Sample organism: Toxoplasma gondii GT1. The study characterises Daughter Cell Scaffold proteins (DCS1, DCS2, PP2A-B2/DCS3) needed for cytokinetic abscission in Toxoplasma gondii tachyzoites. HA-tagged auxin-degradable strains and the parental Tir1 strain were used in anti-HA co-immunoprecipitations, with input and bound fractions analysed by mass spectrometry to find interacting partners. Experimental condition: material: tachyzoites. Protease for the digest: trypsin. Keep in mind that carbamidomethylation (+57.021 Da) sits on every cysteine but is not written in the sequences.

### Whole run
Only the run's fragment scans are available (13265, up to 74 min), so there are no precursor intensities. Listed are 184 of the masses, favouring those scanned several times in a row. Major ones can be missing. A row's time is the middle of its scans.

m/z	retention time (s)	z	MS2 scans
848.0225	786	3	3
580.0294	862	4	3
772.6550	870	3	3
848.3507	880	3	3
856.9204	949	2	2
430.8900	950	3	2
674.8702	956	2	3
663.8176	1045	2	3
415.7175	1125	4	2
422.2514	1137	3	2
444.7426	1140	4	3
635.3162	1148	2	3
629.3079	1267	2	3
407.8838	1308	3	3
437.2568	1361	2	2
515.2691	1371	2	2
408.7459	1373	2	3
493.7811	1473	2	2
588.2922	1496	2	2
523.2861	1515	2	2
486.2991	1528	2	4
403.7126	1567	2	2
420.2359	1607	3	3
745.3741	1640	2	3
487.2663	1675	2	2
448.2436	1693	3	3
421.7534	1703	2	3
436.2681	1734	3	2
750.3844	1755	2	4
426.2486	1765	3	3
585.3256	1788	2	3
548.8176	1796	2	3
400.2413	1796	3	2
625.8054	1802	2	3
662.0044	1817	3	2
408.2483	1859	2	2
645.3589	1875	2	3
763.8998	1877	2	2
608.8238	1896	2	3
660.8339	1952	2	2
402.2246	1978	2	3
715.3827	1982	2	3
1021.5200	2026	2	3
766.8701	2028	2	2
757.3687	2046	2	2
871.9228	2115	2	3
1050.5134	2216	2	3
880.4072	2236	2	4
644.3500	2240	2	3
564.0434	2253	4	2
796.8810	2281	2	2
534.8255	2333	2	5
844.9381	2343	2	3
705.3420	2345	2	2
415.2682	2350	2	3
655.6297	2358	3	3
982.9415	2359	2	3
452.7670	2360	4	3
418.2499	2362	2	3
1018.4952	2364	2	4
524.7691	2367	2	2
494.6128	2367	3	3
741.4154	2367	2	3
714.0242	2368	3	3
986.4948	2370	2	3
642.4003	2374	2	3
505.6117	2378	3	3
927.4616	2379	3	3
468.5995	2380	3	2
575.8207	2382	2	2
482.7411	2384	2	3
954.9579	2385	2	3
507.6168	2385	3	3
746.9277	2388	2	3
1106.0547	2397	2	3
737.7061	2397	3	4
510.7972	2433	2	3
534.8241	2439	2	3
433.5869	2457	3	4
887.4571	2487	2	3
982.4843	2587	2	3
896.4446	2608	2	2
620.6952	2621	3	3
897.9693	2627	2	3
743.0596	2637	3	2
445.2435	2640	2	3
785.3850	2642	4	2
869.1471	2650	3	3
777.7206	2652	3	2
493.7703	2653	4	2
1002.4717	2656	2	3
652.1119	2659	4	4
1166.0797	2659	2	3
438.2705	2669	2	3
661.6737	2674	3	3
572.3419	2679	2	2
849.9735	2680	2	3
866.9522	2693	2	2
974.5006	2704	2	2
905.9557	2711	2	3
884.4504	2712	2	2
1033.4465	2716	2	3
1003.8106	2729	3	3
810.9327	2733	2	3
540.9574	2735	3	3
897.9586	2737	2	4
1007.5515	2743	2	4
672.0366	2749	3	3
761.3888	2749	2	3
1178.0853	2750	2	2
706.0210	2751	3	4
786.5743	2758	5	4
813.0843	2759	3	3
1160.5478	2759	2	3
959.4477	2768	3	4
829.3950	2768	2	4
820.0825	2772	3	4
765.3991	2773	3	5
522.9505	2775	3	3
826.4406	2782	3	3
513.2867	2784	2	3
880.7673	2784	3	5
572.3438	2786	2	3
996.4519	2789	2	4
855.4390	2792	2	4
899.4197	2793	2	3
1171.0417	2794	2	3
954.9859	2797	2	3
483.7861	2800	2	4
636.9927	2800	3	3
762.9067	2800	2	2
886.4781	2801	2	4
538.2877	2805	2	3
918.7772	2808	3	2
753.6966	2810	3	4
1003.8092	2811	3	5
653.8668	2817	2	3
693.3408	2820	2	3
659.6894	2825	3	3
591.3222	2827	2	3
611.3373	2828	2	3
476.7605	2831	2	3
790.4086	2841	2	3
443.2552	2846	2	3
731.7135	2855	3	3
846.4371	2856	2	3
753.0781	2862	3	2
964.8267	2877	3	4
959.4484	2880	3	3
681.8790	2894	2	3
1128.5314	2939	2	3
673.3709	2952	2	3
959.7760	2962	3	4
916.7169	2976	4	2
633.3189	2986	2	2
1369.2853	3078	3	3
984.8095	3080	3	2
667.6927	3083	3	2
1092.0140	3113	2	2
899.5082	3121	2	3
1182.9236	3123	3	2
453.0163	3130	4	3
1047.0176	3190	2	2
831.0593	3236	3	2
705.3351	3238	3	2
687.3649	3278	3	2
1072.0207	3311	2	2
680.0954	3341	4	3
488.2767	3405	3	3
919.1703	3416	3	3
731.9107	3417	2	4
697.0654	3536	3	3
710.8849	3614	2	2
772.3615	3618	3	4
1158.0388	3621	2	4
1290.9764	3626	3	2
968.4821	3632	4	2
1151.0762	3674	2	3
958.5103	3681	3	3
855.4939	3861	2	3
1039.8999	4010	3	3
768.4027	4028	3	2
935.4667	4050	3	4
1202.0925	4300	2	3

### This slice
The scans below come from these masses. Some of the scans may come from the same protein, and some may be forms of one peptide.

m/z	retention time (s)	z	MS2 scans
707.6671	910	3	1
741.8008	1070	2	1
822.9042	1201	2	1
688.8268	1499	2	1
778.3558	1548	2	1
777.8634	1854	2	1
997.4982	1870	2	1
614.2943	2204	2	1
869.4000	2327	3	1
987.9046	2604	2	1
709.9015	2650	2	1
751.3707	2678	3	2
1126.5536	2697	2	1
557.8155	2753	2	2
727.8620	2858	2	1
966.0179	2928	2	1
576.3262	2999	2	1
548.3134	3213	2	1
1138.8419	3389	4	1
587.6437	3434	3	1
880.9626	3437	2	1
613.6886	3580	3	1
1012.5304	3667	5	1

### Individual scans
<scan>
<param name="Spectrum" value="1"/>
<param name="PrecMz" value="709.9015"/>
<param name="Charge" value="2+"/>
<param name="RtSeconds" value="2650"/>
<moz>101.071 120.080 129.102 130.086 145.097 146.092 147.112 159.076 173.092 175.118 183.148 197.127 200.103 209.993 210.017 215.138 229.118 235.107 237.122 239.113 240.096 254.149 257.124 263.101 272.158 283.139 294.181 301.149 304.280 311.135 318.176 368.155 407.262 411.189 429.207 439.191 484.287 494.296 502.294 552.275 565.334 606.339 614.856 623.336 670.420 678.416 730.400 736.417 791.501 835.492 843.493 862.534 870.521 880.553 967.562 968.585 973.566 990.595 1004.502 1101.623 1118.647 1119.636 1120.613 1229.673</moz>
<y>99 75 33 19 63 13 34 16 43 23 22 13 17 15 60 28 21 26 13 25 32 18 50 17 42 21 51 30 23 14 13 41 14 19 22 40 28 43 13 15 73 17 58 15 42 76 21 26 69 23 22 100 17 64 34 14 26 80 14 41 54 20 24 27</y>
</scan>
Marked peaks: 147.112: y1, 294.181: y2, 407.262: y3, 494.296: y4, 565.334: y5, 678.416: y6, 791.501: y7, 862.534: y8, 990.595: y9, 1118.647: y10, 173.092: b2, 301.149: b3, 429.207: b4, 129.102: y1-H2O, 130.086: y1-NH3, 973.566: y9-NH3, 1101.623: y10-NH3, 1229.673: y11-NH3, 614.856: y11-H2O++, 283.139: b3-H2O, 145.097: a2, 159.076: internal AS, 200.103: internal AQ, 254.149: internal LAS-H2O, 257.124: internal QQ, 272.158: internal LAS, 101.071: immonium Q, 120.080: immonium F
Suggested sequence: TAQQQALLASLFK (prob. 0.99)

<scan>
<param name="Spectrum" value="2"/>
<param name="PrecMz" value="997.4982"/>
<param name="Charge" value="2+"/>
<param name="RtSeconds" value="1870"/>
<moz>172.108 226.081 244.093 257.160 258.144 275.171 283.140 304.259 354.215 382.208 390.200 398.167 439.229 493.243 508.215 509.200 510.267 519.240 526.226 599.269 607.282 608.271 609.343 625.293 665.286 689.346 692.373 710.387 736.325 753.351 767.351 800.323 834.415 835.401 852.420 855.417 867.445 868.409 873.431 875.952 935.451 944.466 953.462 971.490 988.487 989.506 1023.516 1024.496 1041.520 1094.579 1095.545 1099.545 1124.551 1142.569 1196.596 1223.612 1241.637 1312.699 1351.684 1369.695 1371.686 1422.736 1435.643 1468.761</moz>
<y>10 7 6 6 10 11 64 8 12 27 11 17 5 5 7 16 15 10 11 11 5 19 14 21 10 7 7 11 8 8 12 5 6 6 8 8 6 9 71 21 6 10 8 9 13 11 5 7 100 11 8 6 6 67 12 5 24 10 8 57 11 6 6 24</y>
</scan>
Marked peaks: 275.171: y2, 390.200: y3, 519.240: y4, 689.346: y6, 873.431: y8, 944.466: y9, 1041.520: y10, 1142.569: y11, 1241.637: y12, 1369.695: y14, 1468.761: y15, 875.952: y18++, 244.093: b2, 398.167: b4, 526.226: b5, 625.293: b6, 753.351: b8, 852.420: b9, 953.462: b10, 257.160: y2-H2O, 258.144: y2-NH3, 855.417: y8-H2O, 1023.516: y10-H2O, 1024.496: y10-NH3, 1124.551: y11-H2O, 1351.684: y14-H2O, 867.445: y18-NH3++, 226.081: b2-H2O, 508.215: b5-H2O, 509.200: b5-NH3, 607.282: b6-H2O, 608.271: b6-NH3, 665.286: b7-NH3, 736.325: b8-NH3, 834.415: b9-H2O, 835.401: b9-NH3, 935.451: b10-H2O, 988.487: prec-H2O++, 283.140: internal PGQ, 382.208: internal PGQV, 439.229: internal PGQVG, 510.267: internal PGQVGA, 599.269: internal PSGLED
Suggested sequence: QDPGQVGAVTPAPSGLEDQK (prob. 0.99)

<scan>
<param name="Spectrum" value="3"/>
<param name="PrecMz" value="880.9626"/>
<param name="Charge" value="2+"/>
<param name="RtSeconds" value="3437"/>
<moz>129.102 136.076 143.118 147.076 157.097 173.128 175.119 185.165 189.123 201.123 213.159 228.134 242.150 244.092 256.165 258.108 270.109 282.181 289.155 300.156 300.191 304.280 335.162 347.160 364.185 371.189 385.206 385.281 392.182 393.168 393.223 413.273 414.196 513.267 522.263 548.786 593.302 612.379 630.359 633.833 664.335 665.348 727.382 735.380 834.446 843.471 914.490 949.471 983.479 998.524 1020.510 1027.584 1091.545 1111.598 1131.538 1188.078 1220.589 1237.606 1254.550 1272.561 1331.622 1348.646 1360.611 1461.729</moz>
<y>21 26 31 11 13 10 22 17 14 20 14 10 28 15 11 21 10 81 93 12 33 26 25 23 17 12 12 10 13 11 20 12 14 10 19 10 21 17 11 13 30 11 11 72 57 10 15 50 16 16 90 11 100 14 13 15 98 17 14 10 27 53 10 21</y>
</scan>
Marked peaks: 175.119: y1, 393.223: y3, 522.263: y4, 593.302: y5, 664.335: y6, 735.380: y7, 834.446: y8, 949.471: y9, 1020.510: y10, 1091.545: y11, 1220.589: y12, 1348.646: y13, 1461.729: y14, 201.123: b2, 300.191: b3, 413.273: b4, 1331.622: y13-NH3, 282.181: b3-H2O, 173.128: a2, 385.281: a4, 185.165: internal VL-CO, 213.159: internal VL, 242.150: internal LQ, 258.108: internal QE, 371.189: internal LQE
Suggested sequence: LSVLQEAADVAAAEFAR (prob. 0.99)

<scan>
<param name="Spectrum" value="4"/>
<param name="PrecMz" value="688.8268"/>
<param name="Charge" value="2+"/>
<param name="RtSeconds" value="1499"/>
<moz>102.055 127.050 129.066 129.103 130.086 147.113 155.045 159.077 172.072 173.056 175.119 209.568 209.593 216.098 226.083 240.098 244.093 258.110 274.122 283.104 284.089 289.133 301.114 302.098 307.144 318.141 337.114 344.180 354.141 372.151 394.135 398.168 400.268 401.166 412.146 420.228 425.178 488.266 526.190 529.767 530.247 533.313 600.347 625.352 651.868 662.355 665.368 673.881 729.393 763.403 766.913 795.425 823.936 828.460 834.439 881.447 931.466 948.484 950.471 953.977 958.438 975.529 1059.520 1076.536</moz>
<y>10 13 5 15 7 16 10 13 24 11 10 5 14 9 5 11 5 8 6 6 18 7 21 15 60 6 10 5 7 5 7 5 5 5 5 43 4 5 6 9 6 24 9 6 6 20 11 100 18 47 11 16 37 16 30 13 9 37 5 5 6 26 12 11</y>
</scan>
Marked peaks: 147.113: y1, 307.144: y2, 420.228: y3, 533.313: y4, 662.355: y5, 763.403: y6, 834.439: y7, 948.484: y8, 1076.536: y9, 172.072: b2, 301.114: b3, 129.103: y1-H2O, 130.086: y1-NH3, 289.133: y2-H2O, 931.466: y8-NH3, 1059.520: y9-NH3, 529.767: y9-H2O++, 155.045: b2-NH3, 283.104: b3-H2O, 284.089: b3-NH3, 412.146: b4-NH3, 526.190: b5-NH3, 216.098: internal NE-CO, 226.083: internal NE-H2O, 240.098: internal EQ-H2O, 244.093: internal NE, 258.110: internal EQ, 274.122: internal IC, 344.180: internal TEI, 354.141: internal NEQ-H2O, 372.151: internal NEQ, 102.055: immonium E
Suggested sequence: GNEQNATEIICK (prob. 0.99)

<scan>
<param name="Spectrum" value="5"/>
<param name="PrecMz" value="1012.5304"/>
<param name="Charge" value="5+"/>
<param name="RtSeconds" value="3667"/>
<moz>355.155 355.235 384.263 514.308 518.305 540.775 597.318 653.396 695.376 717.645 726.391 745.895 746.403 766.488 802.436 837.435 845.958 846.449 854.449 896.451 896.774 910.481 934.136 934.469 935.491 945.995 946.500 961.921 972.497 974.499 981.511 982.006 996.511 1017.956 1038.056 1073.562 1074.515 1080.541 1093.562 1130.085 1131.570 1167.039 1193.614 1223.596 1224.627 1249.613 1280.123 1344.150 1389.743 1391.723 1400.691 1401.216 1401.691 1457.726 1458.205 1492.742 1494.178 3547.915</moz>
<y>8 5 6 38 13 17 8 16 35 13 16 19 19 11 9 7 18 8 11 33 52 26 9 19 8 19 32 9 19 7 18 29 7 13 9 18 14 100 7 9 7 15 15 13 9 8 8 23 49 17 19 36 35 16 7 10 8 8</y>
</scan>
Marked peaks: no assignments
Suggested sequence: unassigned

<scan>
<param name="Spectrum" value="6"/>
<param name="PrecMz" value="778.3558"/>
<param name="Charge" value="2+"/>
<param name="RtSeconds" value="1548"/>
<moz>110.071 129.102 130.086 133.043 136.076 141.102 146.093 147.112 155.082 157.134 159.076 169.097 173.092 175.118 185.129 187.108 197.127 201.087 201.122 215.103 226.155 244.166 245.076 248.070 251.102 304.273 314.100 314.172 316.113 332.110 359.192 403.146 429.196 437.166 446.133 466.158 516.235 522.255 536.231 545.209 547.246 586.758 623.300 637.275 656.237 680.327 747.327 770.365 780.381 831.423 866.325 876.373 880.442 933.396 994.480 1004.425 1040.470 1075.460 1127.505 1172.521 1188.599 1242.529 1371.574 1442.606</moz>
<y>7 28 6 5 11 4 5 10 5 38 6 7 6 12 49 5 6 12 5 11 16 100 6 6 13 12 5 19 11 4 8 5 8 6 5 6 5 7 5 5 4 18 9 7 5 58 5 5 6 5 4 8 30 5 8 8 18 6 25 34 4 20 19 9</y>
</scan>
Marked peaks: 147.112: y1, 244.166: y2, 359.192: y3, 522.255: y4, 623.300: y5, 680.327: y6, 880.442: y8, 1040.470: y9, 1127.505: y10, 1242.529: y11, 1371.574: y12, 1442.606: y13, 185.129: b2, 314.172: b3, 429.196: b4, 516.235: b5, 876.373: b8, 933.396: b9, 129.102: y1-H2O, 130.086: y1-NH3, 226.155: y2-H2O, 157.134: a2, 159.076: internal GT, 173.092: internal AE-CO, 201.087: internal AE, 201.122: internal TV, 245.076: internal ED, 248.070: internal SC, 314.100: internal EDS-H2O, 316.113: internal AED, 332.110: internal EDS, 403.146: internal AEDS, 437.166: internal GTYD, 133.043: immonium C(cam), 136.076: immonium Y
Suggested sequence: IAEDSCTVGTYDPK (prob. 0.99)

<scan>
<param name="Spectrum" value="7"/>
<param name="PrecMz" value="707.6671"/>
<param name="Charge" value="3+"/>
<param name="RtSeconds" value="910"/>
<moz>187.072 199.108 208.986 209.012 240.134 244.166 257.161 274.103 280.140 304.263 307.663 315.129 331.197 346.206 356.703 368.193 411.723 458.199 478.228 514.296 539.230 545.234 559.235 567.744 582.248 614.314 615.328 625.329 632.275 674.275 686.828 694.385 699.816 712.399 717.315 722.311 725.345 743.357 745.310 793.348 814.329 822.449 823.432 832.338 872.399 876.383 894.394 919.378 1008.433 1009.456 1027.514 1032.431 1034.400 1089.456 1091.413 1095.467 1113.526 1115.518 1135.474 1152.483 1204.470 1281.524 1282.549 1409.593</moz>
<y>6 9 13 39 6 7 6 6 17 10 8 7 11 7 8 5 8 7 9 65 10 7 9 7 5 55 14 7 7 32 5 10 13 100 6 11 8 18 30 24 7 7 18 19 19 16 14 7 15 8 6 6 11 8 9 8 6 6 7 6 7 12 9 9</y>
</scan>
Marked peaks: 346.206: y3, 514.296: y5, 712.399: y7, 356.703: y7++, 280.140: b3, 722.311: b7, 793.348: b8, 894.394: b9, 1008.433: b10, 1095.467: b11, 1152.483: b12, 1281.524: b13, 1409.593: b14, 257.161: y2-H2O, 694.385: y7-H2O, 822.449: y8-H2O, 823.432: y8-NH3, 411.723: y8-H2O++, 876.383: b9-H2O, 539.230: b11-H2O++, 1135.474: b12-NH3, 567.744: b12-H2O++, 745.310: b15-NH3++, 187.072: internal GE, 199.108: internal PT, 240.134: internal PAA, 274.103: internal SGE, 315.129: internal GEQ, 368.193: internal PAAQ
Suggested sequence: AAHPESEATNSGEQPTPAAQK (prob. 0.99)
Probably co-isolated: RGEDSEASSDGCEEPADSPK (3+, m/z 708.29): 244.166: y2, 331.197: y3, 458.199: b4, 545.234: b5, 614.314: y6, 674.275: b6, 743.357: y7, 832.338: b8, 872.399: y8, 919.378: b9, 1032.431: y9, 1034.400: b10, 1089.456: y10, 1204.470: y11

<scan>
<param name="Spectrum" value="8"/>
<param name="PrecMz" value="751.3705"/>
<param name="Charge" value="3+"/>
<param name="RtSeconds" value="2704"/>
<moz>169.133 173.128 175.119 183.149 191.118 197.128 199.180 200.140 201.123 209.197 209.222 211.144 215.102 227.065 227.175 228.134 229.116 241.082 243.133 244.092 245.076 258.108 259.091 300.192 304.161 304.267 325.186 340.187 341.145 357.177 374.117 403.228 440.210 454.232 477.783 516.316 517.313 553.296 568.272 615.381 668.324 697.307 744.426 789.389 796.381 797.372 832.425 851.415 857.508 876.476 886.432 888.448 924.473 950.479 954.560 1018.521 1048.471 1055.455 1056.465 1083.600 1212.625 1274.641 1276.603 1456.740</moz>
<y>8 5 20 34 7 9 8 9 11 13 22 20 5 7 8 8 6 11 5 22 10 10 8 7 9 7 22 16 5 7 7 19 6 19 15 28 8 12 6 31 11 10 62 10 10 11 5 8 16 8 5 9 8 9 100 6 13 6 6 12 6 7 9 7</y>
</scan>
Marked peaks: 175.119: y1, 304.161: y2, 403.228: y3, 516.316: y4, 615.381: y5, 744.426: y6, 857.508: y7, 954.560: y8, 477.783: y8++, 1083.600: y9, 244.092: b2, 341.145: b3, 440.210: b4, 568.272: b5, 697.307: b6, 796.381: b7, 227.065: b2-NH3, 169.133: internal PV-CO, 183.149: internal PI-CO, 197.128: internal PV, 200.140: internal VQ-CO, 201.123: internal EV-CO, 211.144: internal PI, 215.102: internal VD, 228.134: internal VQ, 229.116: internal EV, 241.082: internal EE-H2O, 243.133: internal IE, 245.076: internal DE, 258.108: internal QE, 259.091: internal EE, 325.186: internal QPV, 340.187: internal EPI, 357.177: internal VQE, 374.117: internal DEE, 553.296: internal PVQEV, 668.324: internal PVQEVD
Suggested sequence: DQPVQEVDEEEPIEVIVER (prob. 0.99)

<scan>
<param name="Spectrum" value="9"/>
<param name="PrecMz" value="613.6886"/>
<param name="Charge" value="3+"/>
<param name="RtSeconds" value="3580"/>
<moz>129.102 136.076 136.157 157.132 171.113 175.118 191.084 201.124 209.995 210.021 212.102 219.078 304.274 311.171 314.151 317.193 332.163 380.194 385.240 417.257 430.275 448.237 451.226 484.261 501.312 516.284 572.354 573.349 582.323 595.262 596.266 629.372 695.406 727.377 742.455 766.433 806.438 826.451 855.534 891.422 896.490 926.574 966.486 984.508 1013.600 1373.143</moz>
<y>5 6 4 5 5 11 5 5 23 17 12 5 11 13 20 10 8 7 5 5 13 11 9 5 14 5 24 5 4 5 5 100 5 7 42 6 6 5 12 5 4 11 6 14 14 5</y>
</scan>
Marked peaks: 175.118: y1, 317.193: y3, 430.275: y4, 501.312: y5, 572.354: y6, 629.372: y7, 742.455: y8, 855.534: y9, 926.574: y10, 1013.600: y11, 219.078: b2, 332.163: b3, 516.284: b5, 727.377: b7, 826.451: b8, 984.508: b10, 314.151: b3-H2O, 191.084: a2, 171.113: internal LG, 201.124: internal SL, 212.102: internal PN, 311.171: internal PNV, 385.240: internal SLIA, 582.323: internal PNVSAI
Suggested sequence: MSLIAPNVSAILGAALAAR (prob. 0.99)

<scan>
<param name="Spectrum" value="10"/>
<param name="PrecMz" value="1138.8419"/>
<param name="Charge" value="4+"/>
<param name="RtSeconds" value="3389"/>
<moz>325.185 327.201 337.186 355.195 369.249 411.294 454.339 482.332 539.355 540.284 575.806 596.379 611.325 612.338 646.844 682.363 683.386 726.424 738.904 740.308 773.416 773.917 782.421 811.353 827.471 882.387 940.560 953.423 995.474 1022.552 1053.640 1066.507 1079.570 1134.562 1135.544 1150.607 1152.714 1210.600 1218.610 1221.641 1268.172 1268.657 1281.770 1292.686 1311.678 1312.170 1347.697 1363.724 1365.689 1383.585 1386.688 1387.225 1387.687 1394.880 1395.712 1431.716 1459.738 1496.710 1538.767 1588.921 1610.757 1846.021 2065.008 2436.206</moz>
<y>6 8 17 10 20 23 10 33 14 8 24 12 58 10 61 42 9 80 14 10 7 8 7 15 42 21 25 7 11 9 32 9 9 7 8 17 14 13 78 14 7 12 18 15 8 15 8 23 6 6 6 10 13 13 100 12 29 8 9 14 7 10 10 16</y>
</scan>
Marked peaks: no assignments
Suggested sequence: no reliable match

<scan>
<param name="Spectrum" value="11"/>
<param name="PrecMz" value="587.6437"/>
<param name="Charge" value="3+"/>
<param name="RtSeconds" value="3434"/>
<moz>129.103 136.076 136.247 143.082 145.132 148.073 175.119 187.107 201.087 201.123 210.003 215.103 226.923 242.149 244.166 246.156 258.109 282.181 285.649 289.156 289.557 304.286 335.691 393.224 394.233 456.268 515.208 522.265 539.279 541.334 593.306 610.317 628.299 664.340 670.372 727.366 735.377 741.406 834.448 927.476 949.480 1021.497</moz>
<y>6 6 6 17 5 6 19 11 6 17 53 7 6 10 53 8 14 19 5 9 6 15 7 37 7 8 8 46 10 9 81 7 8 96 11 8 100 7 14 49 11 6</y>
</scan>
Same neutral mass as scan 3, in a different charge state and at about the same time. Shared peaks include that scan's y1, y3, y4, y5, y6, y7, y8 and y9.
Marked peaks: 175.119: y1, 246.156: y2, 393.224: y3, 522.265: y4, 593.306: y5, 664.340: y6, 735.377: y7, 834.448: y8, 949.480: y9, 201.123: b2, 541.334: b5, 670.372: b6, 741.406: b7, 927.476: b9, 282.181: b3-H2O, 143.082: internal AA, 187.107: internal SV, 201.087: internal EA, 215.103: internal DV, 242.149: internal LQ, 258.109: internal QE
Suggested sequence: LSVLQEAADVAAAEFAR (prob. 0.99)

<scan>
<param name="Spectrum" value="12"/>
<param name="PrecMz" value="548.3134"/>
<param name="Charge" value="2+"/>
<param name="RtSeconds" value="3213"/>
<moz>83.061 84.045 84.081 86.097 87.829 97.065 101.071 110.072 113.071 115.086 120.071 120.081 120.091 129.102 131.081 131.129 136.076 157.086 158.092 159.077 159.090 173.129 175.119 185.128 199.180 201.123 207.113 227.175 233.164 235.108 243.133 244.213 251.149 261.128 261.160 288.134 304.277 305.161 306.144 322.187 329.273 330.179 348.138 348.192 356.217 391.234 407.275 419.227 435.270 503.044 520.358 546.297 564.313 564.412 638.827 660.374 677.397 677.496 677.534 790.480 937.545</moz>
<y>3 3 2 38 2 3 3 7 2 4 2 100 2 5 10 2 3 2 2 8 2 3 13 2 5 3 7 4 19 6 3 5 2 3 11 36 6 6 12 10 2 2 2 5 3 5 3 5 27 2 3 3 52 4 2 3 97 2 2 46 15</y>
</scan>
Marked peaks: 175.119: y1, 322.187: y2, 435.270: y3, 564.313: y4, 677.397: y5, 790.480: y6, 937.545: y7, 159.077: b2, 306.144: b3, 419.227: b4, 158.092: y1-NH3, 305.161: y2-NH3, 546.297: y4-H2O, 660.374: y5-NH3, 288.134: b3-H2O, 131.081: a2, 391.234: a4, 199.180: internal LL-CO, 207.113: internal SF-CO, 227.175: internal LL, 233.164: internal FL-CO, 235.108: internal SF, 243.133: internal LE, 261.160: internal FL, 330.179: internal SFL-H2O, 348.192: internal SFL, 356.217: internal LLE, 84.045: immonium E-H2O, 86.097: immonium L/I, 120.081: immonium F
Suggested sequence: ASFLLELFR (prob. 0.99)

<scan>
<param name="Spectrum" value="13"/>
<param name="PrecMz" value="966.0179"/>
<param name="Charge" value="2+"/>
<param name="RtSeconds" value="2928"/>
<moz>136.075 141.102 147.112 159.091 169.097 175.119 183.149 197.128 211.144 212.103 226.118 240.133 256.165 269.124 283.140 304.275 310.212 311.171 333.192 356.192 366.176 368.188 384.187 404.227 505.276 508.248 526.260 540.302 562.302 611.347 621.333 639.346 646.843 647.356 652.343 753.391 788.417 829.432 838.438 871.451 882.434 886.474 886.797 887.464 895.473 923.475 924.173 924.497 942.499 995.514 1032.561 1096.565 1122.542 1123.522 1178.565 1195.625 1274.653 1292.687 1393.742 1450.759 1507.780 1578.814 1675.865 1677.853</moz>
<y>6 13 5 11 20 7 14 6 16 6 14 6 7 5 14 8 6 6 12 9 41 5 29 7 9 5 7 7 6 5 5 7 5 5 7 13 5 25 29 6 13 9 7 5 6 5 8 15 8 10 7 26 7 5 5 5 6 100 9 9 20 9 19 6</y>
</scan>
Marked peaks: 147.112: y1, 333.192: y2, 404.227: y3, 505.276: y4, 652.343: y5, 753.391: y6, 882.434: y7, 995.514: y8, 1096.565: y9, 1195.625: y10, 1292.687: y11, 646.843: y11++, 1393.742: y12, 1450.759: y13, 1507.780: y14, 1578.814: y15, 1675.865: y16, 838.438: y16++, 256.165: b3, 639.346: b8, 829.432: y16-H2O++, 886.474: y17-NH3++, 621.333: b8-H2O, 611.347: a8, 141.102: internal PA-CO, 169.097: internal PA, 183.149: internal LP-CO, 197.128: internal PV, 211.144: internal LP, 226.118: internal PAG, 283.140: internal PAGG, 384.187: internal PAGGT, 540.302: internal PVTLE, 159.091: immonium W
Suggested sequence: AALPAGGTPVTLETFTAWK (prob. 0.99)

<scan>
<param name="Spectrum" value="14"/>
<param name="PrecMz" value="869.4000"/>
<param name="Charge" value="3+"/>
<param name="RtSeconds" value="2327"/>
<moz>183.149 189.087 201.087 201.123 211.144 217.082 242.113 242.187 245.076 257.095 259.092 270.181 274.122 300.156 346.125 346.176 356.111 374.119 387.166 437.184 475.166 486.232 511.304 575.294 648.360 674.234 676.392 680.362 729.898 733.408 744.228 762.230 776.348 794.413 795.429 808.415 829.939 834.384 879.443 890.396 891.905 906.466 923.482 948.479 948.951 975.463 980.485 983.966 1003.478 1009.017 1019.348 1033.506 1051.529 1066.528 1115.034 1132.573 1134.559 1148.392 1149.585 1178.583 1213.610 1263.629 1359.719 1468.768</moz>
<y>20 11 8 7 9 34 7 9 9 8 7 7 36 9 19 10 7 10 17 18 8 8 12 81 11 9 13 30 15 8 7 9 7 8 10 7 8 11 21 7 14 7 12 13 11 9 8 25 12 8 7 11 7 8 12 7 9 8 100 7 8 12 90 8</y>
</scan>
Marked peaks: 511.304: y4, 648.360: y5, 795.429: y6, 923.482: y7, 1149.585: y9, 575.294: y9++, 1359.719: y11, 680.362: y11++, 729.898: y12++, 794.413: y13++, 829.939: y14++, 980.485: y16++, 1009.017: y17++, 1066.528: y18++, 217.082: b2, 346.125: b3, 475.166: b4, 762.230: b7, 1019.348: b9, 1148.392: b10, 242.187: y2-H2O, 906.466: y7-NH3, 1132.573: y9-NH3, 744.228: b7-H2O, 189.087: a2, 183.149: internal PI-CO, 201.087: internal AE, 211.144: internal PI, 245.076: internal DE, 259.092: internal EE, 300.156: internal AEV, 356.111: internal DEE-H2O, 374.119: internal DEE, 387.166: internal WAE, 486.232: internal WAEV, 776.348: internal PEQFHH
Suggested sequence: TDEEDGDWAEVPIPEQFHHNIK (prob. 0.99)

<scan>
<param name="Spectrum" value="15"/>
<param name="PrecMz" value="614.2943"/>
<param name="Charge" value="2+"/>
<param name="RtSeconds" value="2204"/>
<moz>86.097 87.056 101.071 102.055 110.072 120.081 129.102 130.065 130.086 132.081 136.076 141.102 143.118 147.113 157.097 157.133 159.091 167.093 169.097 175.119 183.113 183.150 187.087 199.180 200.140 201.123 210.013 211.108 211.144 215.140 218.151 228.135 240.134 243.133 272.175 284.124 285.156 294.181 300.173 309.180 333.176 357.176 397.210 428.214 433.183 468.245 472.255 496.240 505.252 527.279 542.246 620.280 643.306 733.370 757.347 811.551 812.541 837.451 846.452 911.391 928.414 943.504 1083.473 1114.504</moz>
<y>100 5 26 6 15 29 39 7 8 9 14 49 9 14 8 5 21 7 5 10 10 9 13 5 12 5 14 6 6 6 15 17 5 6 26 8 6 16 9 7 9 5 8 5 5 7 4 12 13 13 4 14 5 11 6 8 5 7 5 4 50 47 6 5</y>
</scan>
Marked peaks: no assignments
Suggested sequence: no peptide assigned

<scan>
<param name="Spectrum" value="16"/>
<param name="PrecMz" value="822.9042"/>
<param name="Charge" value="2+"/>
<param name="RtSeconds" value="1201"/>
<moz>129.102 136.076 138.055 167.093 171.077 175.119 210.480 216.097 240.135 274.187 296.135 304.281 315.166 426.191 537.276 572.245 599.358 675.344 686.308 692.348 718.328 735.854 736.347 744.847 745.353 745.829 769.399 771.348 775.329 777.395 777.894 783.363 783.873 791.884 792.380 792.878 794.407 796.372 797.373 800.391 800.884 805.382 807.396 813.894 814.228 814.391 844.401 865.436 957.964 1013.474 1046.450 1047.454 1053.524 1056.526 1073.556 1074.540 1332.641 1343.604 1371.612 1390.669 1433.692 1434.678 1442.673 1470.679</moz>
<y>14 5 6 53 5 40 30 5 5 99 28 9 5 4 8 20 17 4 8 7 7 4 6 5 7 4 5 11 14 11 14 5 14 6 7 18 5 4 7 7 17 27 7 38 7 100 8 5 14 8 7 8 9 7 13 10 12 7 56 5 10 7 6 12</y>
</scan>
Marked peaks: no assignments
Suggested sequence: unknown

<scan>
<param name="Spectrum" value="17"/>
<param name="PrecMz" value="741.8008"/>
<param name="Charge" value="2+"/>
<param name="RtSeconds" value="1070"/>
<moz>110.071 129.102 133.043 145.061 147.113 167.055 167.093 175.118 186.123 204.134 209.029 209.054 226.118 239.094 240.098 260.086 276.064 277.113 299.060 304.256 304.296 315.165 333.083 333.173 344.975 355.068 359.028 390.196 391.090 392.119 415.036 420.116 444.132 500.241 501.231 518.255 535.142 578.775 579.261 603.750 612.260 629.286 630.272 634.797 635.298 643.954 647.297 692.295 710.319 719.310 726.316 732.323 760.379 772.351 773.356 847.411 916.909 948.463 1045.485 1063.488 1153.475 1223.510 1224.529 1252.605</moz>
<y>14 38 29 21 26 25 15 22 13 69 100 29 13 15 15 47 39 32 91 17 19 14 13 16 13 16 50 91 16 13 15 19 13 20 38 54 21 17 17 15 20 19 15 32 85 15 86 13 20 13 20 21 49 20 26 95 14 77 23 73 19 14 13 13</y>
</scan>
Marked peaks: 147.113: y1, 204.134: y2, 333.173: y3, 390.196: y4, 518.255: y5, 647.297: y6, 760.379: y7, 847.411: y8, 948.463: y9, 1063.488: y10, 1223.510: y11, 612.260: y11++, 145.061: b2, 260.086: b3, 420.116: b4, 535.142: b5, 129.102: y1-H2O, 186.123: y2-H2O, 315.165: y3-H2O, 500.241: y5-H2O, 501.231: y5-NH3, 629.286: y6-H2O, 630.272: y6-NH3, 1045.485: y10-H2O, 603.750: y11-NH3++, 392.119: a4, 276.064: internal DC, 333.083: internal GDC, 391.090: internal DCD, 133.043: immonium C(cam)
Suggested sequence: SGDCDTSIEQGEGK (prob. 0.99)

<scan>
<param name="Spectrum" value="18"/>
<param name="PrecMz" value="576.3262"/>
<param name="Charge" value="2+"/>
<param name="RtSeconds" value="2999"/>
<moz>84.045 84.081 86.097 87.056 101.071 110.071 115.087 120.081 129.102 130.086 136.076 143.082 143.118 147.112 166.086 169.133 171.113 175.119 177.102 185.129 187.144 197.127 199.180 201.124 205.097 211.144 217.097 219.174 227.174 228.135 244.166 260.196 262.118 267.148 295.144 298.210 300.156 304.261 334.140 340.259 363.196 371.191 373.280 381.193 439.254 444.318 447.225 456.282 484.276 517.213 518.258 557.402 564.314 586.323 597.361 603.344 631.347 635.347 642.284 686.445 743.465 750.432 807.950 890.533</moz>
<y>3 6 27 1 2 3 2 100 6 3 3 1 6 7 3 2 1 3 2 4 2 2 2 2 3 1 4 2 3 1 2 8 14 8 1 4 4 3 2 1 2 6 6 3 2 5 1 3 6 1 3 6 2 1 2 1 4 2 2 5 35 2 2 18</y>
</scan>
Marked peaks: 147.112: y1, 260.196: y2, 373.280: y3, 444.318: y4, 557.402: y5, 686.445: y6, 743.465: y7, 890.533: y8, 262.118: b3, 129.102: y1-H2O, 130.086: y1-NH3, 87.056: a2, 177.102: internal GF-CO, 185.129: internal LA, 199.180: internal LL-CO, 205.097: internal GF, 227.174: internal LL, 267.148: internal FF-CO, 295.144: internal FF, 298.210: internal LAL, 300.156: internal GEL, 334.140: internal FGE, 371.191: internal GELA, 447.225: internal FGEL, 84.045: immonium E-H2O, 84.081: immonium K-NH3, 86.097: immonium L/I, 120.081: immonium F
Suggested sequence: GGFFGELALLK (prob. 0.99)

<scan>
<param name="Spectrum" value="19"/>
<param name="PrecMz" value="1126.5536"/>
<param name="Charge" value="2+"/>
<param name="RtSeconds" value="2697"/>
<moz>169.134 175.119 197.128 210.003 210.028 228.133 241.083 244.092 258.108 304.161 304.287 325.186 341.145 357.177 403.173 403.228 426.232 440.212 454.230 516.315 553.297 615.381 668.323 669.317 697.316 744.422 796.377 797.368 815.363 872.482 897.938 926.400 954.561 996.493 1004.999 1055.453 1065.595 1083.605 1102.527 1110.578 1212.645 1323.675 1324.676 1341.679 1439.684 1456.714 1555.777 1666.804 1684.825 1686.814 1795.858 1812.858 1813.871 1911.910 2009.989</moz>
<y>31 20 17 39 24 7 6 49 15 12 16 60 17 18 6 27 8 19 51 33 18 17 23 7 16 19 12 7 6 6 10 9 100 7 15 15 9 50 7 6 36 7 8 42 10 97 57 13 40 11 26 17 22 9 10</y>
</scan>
Same neutral mass as scan 8, in a different charge state and at about the same time. The peaks in common include scan 8's y1, y2, y3, y4, y5, y6, y8 and y9.
Marked peaks: 175.119: y1, 304.161: y2, 403.228: y3, 516.315: y4, 615.381: y5, 744.422: y6, 954.561: y8, 1083.605: y9, 1212.645: y10, 1341.679: y11, 1456.714: y12, 1555.777: y13, 1684.825: y14, 1812.858: y15, 1004.999: y17++, 244.092: b2, 341.145: b3, 440.212: b4, 697.316: b6, 796.377: b7, 1065.595: y9-H2O, 1323.675: y11-H2O, 1324.676: y11-NH3, 1439.684: y12-NH3, 1666.804: y14-H2O, 1795.858: y15-NH3, 897.938: y15-H2O++, 996.493: y17-NH3++, 669.317: a6, 169.134: internal PV-CO, 197.128: internal PV, 228.133: internal VQ, 258.108: internal QE, 325.186: internal QPV, 357.177: internal VQE, 454.230: internal PVQE, 553.297: internal PVQEV, 668.323: internal PVQEVD, 1813.871: y15 13C
Suggested sequence: DQPVQEVDEEEPIEVIVER (prob. 0.99)

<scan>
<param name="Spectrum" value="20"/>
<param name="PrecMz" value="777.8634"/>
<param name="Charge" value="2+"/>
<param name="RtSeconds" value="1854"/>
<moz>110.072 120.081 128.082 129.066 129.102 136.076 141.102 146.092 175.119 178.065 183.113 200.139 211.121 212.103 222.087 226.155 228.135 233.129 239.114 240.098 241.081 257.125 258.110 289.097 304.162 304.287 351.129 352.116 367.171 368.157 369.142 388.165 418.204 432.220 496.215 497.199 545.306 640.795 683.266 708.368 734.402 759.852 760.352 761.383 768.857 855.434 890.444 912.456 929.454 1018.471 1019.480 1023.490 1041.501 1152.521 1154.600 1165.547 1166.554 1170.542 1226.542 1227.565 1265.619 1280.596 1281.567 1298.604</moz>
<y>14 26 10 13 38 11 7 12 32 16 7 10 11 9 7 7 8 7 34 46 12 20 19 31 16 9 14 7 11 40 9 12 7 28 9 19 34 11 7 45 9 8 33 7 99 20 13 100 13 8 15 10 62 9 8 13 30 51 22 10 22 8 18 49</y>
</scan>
Marked peaks: 175.119: y1, 304.162: y2, 432.220: y3, 545.306: y4, 708.368: y5, 855.434: y6, 912.456: y7, 1041.501: y8, 1170.542: y9, 1298.604: y10, 257.125: b2, 1023.490: y8-H2O, 1280.596: y10-H2O, 1281.567: y10-NH3, 640.795: y10-H2O++, 239.114: b2-H2O, 240.098: b2-NH3, 367.171: b3-H2O, 368.157: b3-NH3, 496.215: b4-H2O, 497.199: b4-NH3, 683.266: b6-NH3, 768.857: prec-H2O++, 258.110: internal QE, 120.081: immonium F, 136.076: immonium Y
Suggested sequence: QQQEEGFYLQER (prob. 0.99)

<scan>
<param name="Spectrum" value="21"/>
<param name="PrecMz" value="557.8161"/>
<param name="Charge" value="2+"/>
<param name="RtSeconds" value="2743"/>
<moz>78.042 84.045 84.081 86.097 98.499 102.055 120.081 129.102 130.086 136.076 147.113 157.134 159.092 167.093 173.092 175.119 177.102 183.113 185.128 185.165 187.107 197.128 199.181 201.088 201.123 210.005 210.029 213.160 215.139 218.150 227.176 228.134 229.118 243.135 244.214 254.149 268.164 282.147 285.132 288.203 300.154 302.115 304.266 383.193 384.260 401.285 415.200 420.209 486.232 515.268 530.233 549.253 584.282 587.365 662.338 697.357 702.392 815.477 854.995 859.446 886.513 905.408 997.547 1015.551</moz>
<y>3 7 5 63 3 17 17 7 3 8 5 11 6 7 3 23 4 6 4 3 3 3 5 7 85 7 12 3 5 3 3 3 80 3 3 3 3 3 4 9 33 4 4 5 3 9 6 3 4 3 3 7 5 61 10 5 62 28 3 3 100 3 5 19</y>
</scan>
Marked peaks: 175.119: y1, 288.203: y2, 401.285: y3, 587.365: y4, 702.392: y5, 815.477: y6, 886.513: y7, 1015.551: y8, 229.118: b2, 300.154: b3, 384.260: y3-NH3, 997.547: y8-H2O, 282.147: b3-H2O, 201.123: a2, 157.134: internal AI-CO, 173.092: internal EA-CO, 185.128: internal AI, 199.181: internal LI-CO, 201.088: internal EA, 227.176: internal LI, 302.115: internal DW, 415.200: internal IDW, 486.232: internal AIDW, 84.045: immonium E-H2O, 86.097: immonium L/I, 102.055: immonium E, 159.092: immonium W
Suggested sequence: VEAIDWLIR (prob. 0.99)

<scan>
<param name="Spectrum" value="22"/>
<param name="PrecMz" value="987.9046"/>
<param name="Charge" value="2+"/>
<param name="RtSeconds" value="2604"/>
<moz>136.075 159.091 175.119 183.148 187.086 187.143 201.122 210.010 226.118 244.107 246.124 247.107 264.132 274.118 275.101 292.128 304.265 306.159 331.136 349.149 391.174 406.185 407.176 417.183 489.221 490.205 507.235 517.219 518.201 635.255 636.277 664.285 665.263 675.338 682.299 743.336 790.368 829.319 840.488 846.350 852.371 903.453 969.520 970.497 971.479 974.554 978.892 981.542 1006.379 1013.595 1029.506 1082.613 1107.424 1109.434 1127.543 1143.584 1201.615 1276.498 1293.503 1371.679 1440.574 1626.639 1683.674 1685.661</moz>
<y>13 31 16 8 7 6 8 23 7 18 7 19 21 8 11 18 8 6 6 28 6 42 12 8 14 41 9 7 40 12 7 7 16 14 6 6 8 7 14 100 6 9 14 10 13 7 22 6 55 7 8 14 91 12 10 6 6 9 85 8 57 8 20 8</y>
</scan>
Marked peaks: 175.119: y1, 406.185: y3, 635.255: y6, 846.350: y8, 1006.379: y9, 1107.424: y10, 1293.503: y11, 1440.574: y12, 1626.639: y13, 1683.674: y14, 292.128: b2, 349.149: b3, 682.299: b5, 829.319: y8-NH3, 274.118: b2-H2O, 275.101: b2-NH3, 331.136: b3-H2O, 517.219: b4-H2O, 518.201: b4-NH3, 664.285: b5-H2O, 665.263: b5-NH3, 264.132: a2, 978.892: prec-H2O++, 244.107: internal GW, 391.174: internal GWF, 136.075: immonium Y, 159.091: immonium W
Suggested sequence: QYGWFWTCPNGGDACR (prob. 0.99)

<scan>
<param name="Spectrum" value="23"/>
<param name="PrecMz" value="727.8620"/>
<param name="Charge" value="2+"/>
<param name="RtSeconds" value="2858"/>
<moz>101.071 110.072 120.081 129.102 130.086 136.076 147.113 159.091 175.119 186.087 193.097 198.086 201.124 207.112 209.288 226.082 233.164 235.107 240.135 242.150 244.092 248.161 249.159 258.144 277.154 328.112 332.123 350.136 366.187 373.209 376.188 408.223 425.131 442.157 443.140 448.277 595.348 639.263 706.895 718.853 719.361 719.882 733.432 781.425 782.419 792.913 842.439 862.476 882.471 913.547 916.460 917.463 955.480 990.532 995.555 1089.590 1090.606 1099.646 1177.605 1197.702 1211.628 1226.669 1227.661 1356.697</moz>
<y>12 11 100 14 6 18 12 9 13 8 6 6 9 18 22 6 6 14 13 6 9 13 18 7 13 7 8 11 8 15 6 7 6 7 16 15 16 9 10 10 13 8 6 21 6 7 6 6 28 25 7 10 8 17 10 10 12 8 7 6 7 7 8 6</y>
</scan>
Marked peaks: 147.113: y1, 248.161: y2, 448.277: y4, 595.348: y5, 781.425: y6, 882.471: y7, 995.555: y8, 1211.628: y10, 244.092: b2, 129.102: y1-H2O, 130.086: y1-NH3, 226.082: b2-H2O, 328.112: b3-NH3, 442.157: b4-H2O, 443.140: b4-NH3, 101.071: a1, 718.853: prec-H2O++, 201.124: internal SL, 207.112: internal FS-CO, 235.107: internal FS, 120.081: immonium F, 159.091: immonium W, 719.361: prec-H2O++ 13C
Suggested sequence: QDTDLTWFSLTK (prob. 0.99)

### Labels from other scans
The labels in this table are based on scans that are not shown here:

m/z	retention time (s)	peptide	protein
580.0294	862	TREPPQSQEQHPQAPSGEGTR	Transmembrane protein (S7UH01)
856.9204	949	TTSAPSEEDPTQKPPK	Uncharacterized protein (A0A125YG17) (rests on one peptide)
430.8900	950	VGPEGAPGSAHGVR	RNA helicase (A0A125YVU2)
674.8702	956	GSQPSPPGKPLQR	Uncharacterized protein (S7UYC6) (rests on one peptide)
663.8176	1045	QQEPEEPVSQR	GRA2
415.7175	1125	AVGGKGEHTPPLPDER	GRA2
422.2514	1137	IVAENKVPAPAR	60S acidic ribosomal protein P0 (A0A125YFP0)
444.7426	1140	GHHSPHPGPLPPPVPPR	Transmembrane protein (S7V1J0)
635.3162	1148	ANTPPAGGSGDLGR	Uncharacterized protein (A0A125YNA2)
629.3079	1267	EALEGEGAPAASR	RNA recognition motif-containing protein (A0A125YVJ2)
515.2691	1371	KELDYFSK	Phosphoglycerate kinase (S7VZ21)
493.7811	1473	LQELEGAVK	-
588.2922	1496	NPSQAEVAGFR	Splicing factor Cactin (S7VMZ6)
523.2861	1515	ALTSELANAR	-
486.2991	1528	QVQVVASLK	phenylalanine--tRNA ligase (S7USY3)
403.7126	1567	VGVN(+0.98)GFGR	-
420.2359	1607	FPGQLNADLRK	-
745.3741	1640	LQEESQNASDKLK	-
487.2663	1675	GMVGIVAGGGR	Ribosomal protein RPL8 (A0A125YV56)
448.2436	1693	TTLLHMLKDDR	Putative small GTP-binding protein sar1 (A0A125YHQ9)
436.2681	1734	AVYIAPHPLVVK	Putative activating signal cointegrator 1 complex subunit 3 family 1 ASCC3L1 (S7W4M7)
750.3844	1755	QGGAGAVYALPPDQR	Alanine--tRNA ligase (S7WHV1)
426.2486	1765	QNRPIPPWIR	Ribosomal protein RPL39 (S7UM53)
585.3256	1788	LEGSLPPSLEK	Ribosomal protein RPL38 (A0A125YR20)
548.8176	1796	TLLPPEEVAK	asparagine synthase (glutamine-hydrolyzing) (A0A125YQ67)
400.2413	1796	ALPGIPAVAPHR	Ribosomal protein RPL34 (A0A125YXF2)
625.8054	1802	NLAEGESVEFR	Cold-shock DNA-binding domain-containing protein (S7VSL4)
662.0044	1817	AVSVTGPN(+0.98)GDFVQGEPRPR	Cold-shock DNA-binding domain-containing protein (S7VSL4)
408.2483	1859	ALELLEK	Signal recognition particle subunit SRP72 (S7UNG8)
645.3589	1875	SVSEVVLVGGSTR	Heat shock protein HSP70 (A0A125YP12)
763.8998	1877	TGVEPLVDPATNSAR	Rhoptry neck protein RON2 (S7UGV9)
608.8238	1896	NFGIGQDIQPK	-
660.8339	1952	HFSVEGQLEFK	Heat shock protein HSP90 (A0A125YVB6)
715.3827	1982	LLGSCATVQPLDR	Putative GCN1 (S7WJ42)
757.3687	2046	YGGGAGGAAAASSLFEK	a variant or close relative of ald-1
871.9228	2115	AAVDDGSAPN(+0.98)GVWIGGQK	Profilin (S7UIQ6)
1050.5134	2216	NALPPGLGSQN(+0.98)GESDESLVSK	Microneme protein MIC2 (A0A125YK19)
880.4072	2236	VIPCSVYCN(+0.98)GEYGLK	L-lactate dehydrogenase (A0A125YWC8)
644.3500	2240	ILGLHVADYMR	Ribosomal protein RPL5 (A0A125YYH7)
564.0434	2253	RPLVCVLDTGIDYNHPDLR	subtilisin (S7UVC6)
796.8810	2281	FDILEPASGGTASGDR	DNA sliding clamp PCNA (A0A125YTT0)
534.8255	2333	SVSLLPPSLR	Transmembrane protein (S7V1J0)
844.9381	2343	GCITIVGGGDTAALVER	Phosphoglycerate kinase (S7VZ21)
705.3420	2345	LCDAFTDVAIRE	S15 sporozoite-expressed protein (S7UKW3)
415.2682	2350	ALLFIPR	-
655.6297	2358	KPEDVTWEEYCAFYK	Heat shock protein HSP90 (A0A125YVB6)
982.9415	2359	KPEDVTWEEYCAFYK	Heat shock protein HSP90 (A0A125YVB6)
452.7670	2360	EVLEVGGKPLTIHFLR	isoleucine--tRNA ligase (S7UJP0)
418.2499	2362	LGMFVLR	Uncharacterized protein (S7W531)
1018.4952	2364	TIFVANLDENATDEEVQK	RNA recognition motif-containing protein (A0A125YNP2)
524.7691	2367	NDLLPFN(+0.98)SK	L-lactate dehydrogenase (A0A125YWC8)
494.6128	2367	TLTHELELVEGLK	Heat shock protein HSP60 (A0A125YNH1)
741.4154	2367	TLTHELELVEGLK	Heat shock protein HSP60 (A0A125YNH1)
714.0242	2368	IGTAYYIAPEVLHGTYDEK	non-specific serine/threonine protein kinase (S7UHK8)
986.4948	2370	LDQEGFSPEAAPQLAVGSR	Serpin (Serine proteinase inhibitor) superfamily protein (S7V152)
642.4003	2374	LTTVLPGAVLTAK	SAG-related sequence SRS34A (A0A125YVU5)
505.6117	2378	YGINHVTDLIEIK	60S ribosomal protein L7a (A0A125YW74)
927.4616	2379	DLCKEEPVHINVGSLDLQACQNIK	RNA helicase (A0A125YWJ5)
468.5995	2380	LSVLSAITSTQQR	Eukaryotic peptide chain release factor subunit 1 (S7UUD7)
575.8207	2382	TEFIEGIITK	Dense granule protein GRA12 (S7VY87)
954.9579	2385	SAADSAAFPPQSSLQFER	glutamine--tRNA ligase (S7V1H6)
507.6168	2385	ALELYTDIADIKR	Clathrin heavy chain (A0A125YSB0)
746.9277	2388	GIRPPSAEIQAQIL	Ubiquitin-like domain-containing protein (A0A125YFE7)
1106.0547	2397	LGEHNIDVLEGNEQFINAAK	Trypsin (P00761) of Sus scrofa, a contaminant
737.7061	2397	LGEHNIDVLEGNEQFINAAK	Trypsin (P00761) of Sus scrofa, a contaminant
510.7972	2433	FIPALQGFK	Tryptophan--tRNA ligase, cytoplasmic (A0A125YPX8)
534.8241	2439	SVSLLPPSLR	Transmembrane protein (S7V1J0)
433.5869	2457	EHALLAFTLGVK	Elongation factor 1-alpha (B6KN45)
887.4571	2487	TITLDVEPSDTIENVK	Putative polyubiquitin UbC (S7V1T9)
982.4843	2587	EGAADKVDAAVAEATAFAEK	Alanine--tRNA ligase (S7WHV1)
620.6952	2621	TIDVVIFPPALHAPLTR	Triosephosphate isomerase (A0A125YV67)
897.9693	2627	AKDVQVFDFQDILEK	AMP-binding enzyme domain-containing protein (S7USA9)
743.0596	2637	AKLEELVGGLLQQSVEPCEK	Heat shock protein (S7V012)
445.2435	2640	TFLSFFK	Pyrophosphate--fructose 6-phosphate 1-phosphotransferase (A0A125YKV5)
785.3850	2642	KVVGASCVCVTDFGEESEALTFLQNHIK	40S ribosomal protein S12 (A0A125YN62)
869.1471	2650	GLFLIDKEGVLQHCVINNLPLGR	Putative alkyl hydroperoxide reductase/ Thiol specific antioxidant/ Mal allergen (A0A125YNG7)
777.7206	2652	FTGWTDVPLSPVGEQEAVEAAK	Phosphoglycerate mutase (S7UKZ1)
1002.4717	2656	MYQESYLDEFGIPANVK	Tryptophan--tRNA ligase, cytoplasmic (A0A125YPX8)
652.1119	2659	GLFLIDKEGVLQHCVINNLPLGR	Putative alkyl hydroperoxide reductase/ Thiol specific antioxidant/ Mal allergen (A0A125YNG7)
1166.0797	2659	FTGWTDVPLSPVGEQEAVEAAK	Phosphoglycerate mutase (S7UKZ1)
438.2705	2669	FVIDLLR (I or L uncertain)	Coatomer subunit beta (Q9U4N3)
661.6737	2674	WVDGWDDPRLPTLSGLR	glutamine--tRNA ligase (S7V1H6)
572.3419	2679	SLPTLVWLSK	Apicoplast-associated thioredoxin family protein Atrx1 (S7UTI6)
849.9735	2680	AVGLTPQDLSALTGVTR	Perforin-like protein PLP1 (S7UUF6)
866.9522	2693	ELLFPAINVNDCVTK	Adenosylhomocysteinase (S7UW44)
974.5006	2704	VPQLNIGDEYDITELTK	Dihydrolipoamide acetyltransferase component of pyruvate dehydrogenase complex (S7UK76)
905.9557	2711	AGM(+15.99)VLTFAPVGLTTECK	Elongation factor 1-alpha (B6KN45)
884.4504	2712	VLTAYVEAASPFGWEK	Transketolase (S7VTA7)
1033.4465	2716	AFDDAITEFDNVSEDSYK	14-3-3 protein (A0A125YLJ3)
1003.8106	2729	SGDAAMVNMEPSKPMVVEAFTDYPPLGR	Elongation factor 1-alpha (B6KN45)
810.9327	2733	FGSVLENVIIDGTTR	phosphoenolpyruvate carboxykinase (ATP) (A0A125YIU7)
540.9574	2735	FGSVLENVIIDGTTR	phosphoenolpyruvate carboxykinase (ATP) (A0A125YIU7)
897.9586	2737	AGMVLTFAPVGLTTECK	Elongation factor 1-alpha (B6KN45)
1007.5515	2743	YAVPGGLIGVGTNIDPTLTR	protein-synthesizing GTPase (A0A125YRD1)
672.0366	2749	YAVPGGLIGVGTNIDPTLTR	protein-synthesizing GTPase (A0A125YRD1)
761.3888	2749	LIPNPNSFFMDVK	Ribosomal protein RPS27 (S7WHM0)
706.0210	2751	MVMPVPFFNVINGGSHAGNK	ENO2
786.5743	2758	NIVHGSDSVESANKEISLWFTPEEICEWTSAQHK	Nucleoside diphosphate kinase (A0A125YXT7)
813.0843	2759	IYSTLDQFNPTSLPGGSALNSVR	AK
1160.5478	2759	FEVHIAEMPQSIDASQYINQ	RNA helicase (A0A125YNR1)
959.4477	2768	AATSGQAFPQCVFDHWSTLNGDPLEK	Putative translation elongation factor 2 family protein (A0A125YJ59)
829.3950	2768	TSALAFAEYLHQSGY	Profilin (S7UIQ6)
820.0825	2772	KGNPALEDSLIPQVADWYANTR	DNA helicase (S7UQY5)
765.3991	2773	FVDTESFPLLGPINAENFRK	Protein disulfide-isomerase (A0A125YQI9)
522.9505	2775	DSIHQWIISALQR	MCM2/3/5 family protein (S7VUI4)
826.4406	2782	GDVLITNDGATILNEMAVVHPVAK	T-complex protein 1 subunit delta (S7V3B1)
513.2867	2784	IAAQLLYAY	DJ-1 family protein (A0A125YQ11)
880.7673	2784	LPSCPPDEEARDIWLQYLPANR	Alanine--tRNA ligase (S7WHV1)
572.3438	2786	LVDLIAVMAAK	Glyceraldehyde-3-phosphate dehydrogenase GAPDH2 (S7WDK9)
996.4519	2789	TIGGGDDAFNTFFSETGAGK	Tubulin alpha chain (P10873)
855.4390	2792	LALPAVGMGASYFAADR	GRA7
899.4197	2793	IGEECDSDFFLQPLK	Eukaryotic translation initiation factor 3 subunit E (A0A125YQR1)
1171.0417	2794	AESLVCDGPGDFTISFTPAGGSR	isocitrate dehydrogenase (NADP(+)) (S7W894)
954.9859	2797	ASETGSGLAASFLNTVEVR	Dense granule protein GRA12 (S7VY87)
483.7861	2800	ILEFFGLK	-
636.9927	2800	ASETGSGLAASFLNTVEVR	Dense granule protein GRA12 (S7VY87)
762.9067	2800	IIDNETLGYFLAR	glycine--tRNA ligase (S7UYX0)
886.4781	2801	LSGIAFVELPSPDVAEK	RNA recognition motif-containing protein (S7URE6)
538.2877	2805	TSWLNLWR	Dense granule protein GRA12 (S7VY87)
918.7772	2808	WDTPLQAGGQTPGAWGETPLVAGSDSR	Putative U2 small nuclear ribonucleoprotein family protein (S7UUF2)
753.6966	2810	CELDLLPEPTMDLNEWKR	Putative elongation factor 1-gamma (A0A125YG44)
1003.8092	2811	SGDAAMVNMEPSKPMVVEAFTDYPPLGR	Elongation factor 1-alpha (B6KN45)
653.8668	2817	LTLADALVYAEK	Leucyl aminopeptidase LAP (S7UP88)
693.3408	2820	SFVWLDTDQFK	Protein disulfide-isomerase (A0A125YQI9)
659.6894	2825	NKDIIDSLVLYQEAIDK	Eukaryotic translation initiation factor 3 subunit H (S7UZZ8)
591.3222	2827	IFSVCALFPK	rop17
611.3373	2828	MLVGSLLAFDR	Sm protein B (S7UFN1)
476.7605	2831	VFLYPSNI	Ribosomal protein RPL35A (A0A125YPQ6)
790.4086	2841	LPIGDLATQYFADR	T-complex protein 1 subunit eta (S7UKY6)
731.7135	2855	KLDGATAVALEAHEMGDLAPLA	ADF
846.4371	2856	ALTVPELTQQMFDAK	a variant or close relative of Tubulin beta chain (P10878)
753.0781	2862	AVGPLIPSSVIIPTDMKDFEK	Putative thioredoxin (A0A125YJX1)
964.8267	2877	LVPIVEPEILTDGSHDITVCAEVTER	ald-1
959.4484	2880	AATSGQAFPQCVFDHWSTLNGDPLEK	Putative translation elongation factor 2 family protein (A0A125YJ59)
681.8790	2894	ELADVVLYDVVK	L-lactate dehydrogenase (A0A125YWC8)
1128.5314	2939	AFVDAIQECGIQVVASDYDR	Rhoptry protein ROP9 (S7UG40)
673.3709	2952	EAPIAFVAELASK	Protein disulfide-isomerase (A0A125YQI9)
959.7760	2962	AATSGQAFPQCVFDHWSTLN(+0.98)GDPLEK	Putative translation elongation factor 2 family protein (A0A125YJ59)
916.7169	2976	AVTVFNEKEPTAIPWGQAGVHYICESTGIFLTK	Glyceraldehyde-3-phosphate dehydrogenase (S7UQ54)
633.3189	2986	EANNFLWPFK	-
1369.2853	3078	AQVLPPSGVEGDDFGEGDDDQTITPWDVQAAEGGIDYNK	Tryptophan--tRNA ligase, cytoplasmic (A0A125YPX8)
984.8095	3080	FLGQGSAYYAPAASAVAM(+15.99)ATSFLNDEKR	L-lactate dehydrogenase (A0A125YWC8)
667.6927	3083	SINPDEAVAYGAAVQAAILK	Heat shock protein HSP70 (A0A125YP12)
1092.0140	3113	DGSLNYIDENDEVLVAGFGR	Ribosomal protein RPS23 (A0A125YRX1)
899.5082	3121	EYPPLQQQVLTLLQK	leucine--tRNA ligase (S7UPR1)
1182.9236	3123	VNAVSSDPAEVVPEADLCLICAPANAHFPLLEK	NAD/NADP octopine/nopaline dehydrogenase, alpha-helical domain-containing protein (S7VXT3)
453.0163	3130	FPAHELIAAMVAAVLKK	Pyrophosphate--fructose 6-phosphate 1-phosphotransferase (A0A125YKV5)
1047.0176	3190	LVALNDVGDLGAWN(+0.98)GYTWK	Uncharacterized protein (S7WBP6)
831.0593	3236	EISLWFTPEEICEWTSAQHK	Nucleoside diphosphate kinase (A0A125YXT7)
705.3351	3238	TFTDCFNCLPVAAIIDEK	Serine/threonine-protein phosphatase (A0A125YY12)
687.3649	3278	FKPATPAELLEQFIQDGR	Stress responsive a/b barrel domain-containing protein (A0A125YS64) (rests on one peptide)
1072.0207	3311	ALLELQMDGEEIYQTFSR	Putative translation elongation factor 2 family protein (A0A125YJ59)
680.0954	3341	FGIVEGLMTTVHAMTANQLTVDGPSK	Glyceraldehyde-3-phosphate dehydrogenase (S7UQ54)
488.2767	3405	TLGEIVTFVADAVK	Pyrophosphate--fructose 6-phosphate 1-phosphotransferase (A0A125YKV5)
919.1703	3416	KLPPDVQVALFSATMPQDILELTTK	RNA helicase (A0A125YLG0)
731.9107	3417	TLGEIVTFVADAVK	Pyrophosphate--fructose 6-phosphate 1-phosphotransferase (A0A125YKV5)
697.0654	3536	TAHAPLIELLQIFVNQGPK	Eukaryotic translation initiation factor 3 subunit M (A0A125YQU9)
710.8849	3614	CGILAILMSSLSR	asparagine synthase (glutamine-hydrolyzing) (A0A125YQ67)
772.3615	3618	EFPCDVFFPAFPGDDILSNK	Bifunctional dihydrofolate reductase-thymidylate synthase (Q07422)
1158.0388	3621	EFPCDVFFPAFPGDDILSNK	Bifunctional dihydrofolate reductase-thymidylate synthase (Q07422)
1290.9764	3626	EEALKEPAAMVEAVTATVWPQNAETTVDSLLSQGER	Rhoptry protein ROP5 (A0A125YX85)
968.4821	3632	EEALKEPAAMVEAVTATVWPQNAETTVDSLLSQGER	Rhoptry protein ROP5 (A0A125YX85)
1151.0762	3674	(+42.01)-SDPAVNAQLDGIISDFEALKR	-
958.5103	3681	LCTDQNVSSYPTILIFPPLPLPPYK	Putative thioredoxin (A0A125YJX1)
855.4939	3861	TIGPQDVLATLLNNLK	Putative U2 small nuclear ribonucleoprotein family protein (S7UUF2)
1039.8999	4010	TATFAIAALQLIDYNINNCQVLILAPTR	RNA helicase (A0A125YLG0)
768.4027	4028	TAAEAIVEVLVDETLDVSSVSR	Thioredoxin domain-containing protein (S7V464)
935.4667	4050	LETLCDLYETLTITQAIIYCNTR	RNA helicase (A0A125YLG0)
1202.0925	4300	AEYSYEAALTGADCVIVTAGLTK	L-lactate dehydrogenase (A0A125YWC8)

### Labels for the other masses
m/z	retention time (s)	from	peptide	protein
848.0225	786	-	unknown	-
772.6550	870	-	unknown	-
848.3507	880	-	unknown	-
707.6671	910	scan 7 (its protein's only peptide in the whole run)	AAHPESEATNSGEQPTPAAQK	Mediator of RNA polymerase II transcription subunit 31 (S7UWU5) (rests on one peptide)
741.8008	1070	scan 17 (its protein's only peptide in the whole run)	SGDCDTSIEQGEGK	DNA /pantothenate metabolism flavoprotein (S7UKA7) (rests on one peptide)
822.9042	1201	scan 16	unknown	-
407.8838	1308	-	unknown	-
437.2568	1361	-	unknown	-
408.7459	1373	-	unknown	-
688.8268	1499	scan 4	GNEQNATEIICK	Putative zinc finger (C-x8-C-x5-C-x3-H)-2 (A0A125YGX1)
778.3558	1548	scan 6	IAEDSCTVGTYDPK	Putative zinc finger (C-x8-C-x5-C-x3-H)-2 (A0A125YGX1)
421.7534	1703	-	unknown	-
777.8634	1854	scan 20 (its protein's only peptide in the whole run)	QQQEEGFYLQER	Heat shock protein HSP28 (A0A125YWV5) (rests on one peptide)
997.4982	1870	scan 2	QDPGQVGAVTPAPSGLEDQK	AP2 domain transcription factor AP2XI-3 (S7UT71)
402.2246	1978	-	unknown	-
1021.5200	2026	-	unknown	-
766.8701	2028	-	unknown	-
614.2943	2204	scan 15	unknown	-
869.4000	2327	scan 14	TDEEDGDWAEVPIPEQFHHNIK	Putative cyclase-associated protein (A0A125YN73)
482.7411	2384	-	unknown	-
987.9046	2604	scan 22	QYGWFWTCPNGGDACR	Putative zinc finger (C-x8-C-x5-C-x3-H)-2 (A0A125YGX1)
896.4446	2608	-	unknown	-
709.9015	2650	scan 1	TAQQQALLASLFK	Putative zinc finger (C-x8-C-x5-C-x3-H)-2 (A0A125YGX1)
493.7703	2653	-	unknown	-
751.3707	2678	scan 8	DQPVQEVDEEEPIEVIVER	Putative zinc finger (C-x8-C-x5-C-x3-H)-2 (A0A125YGX1)
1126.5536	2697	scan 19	DQPVQEVDEEEPIEVIVER	Putative zinc finger (C-x8-C-x5-C-x3-H)-2 (A0A125YGX1)
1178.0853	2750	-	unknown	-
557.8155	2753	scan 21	VEAIDWLIR	AP2 domain transcription factor AP2XI-3 (S7UT71)
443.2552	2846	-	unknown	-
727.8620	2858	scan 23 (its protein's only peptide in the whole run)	QDTDLTWFSLTK	CS domain-containing protein (A0A125YK71) (rests on one peptide)
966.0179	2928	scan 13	AALPAGGTPVTLETFTAWK	Putative zinc finger (C-x8-C-x5-C-x3-H)-2 (A0A125YGX1)
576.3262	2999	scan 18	GGFFGELALLK	cAMP-dependent protein kinase regulatory subunit (A0A125YLM5)
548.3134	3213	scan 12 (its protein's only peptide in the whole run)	ASFLLELFR	Tetratricopeptide repeat-containing protein (A0A125YLF9) (rests on one peptide)
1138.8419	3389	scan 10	unknown	-
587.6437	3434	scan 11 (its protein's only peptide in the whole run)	LSVLQEAADVAAAEFAR	DnaJ domain-containing protein (S7V3N8) (rests on one peptide)
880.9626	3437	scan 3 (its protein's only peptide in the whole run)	LSVLQEAADVAAAEFAR	DnaJ domain-containing protein (S7V3N8) (rests on one peptide)
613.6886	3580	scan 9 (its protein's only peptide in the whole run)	MSLIAPNVSAILGAALAAR	SnoRNA binding domain-containing protein (S7UEN2) (rests on one peptide)
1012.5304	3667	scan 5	unknown	-

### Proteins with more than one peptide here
- Scans 1, 4, 6, 8, 13, 19 and 22: 6 peptides of Putative zinc finger (C-x8-C-x5-C-x3-H)-2 (TGGT1_236840, A0A125YGX1). These scans cover residues 78-90, 98-111, 152-163, 173-188, 202-220 and 223-241 of its 372 residues.
- Scans 2 and 21: 2 peptides of AP2 domain transcription factor AP2XI-3 (TGGT1_310950, S7UT71). These scans cover residues 960-979 and 1069-1077 of its 1399 residues.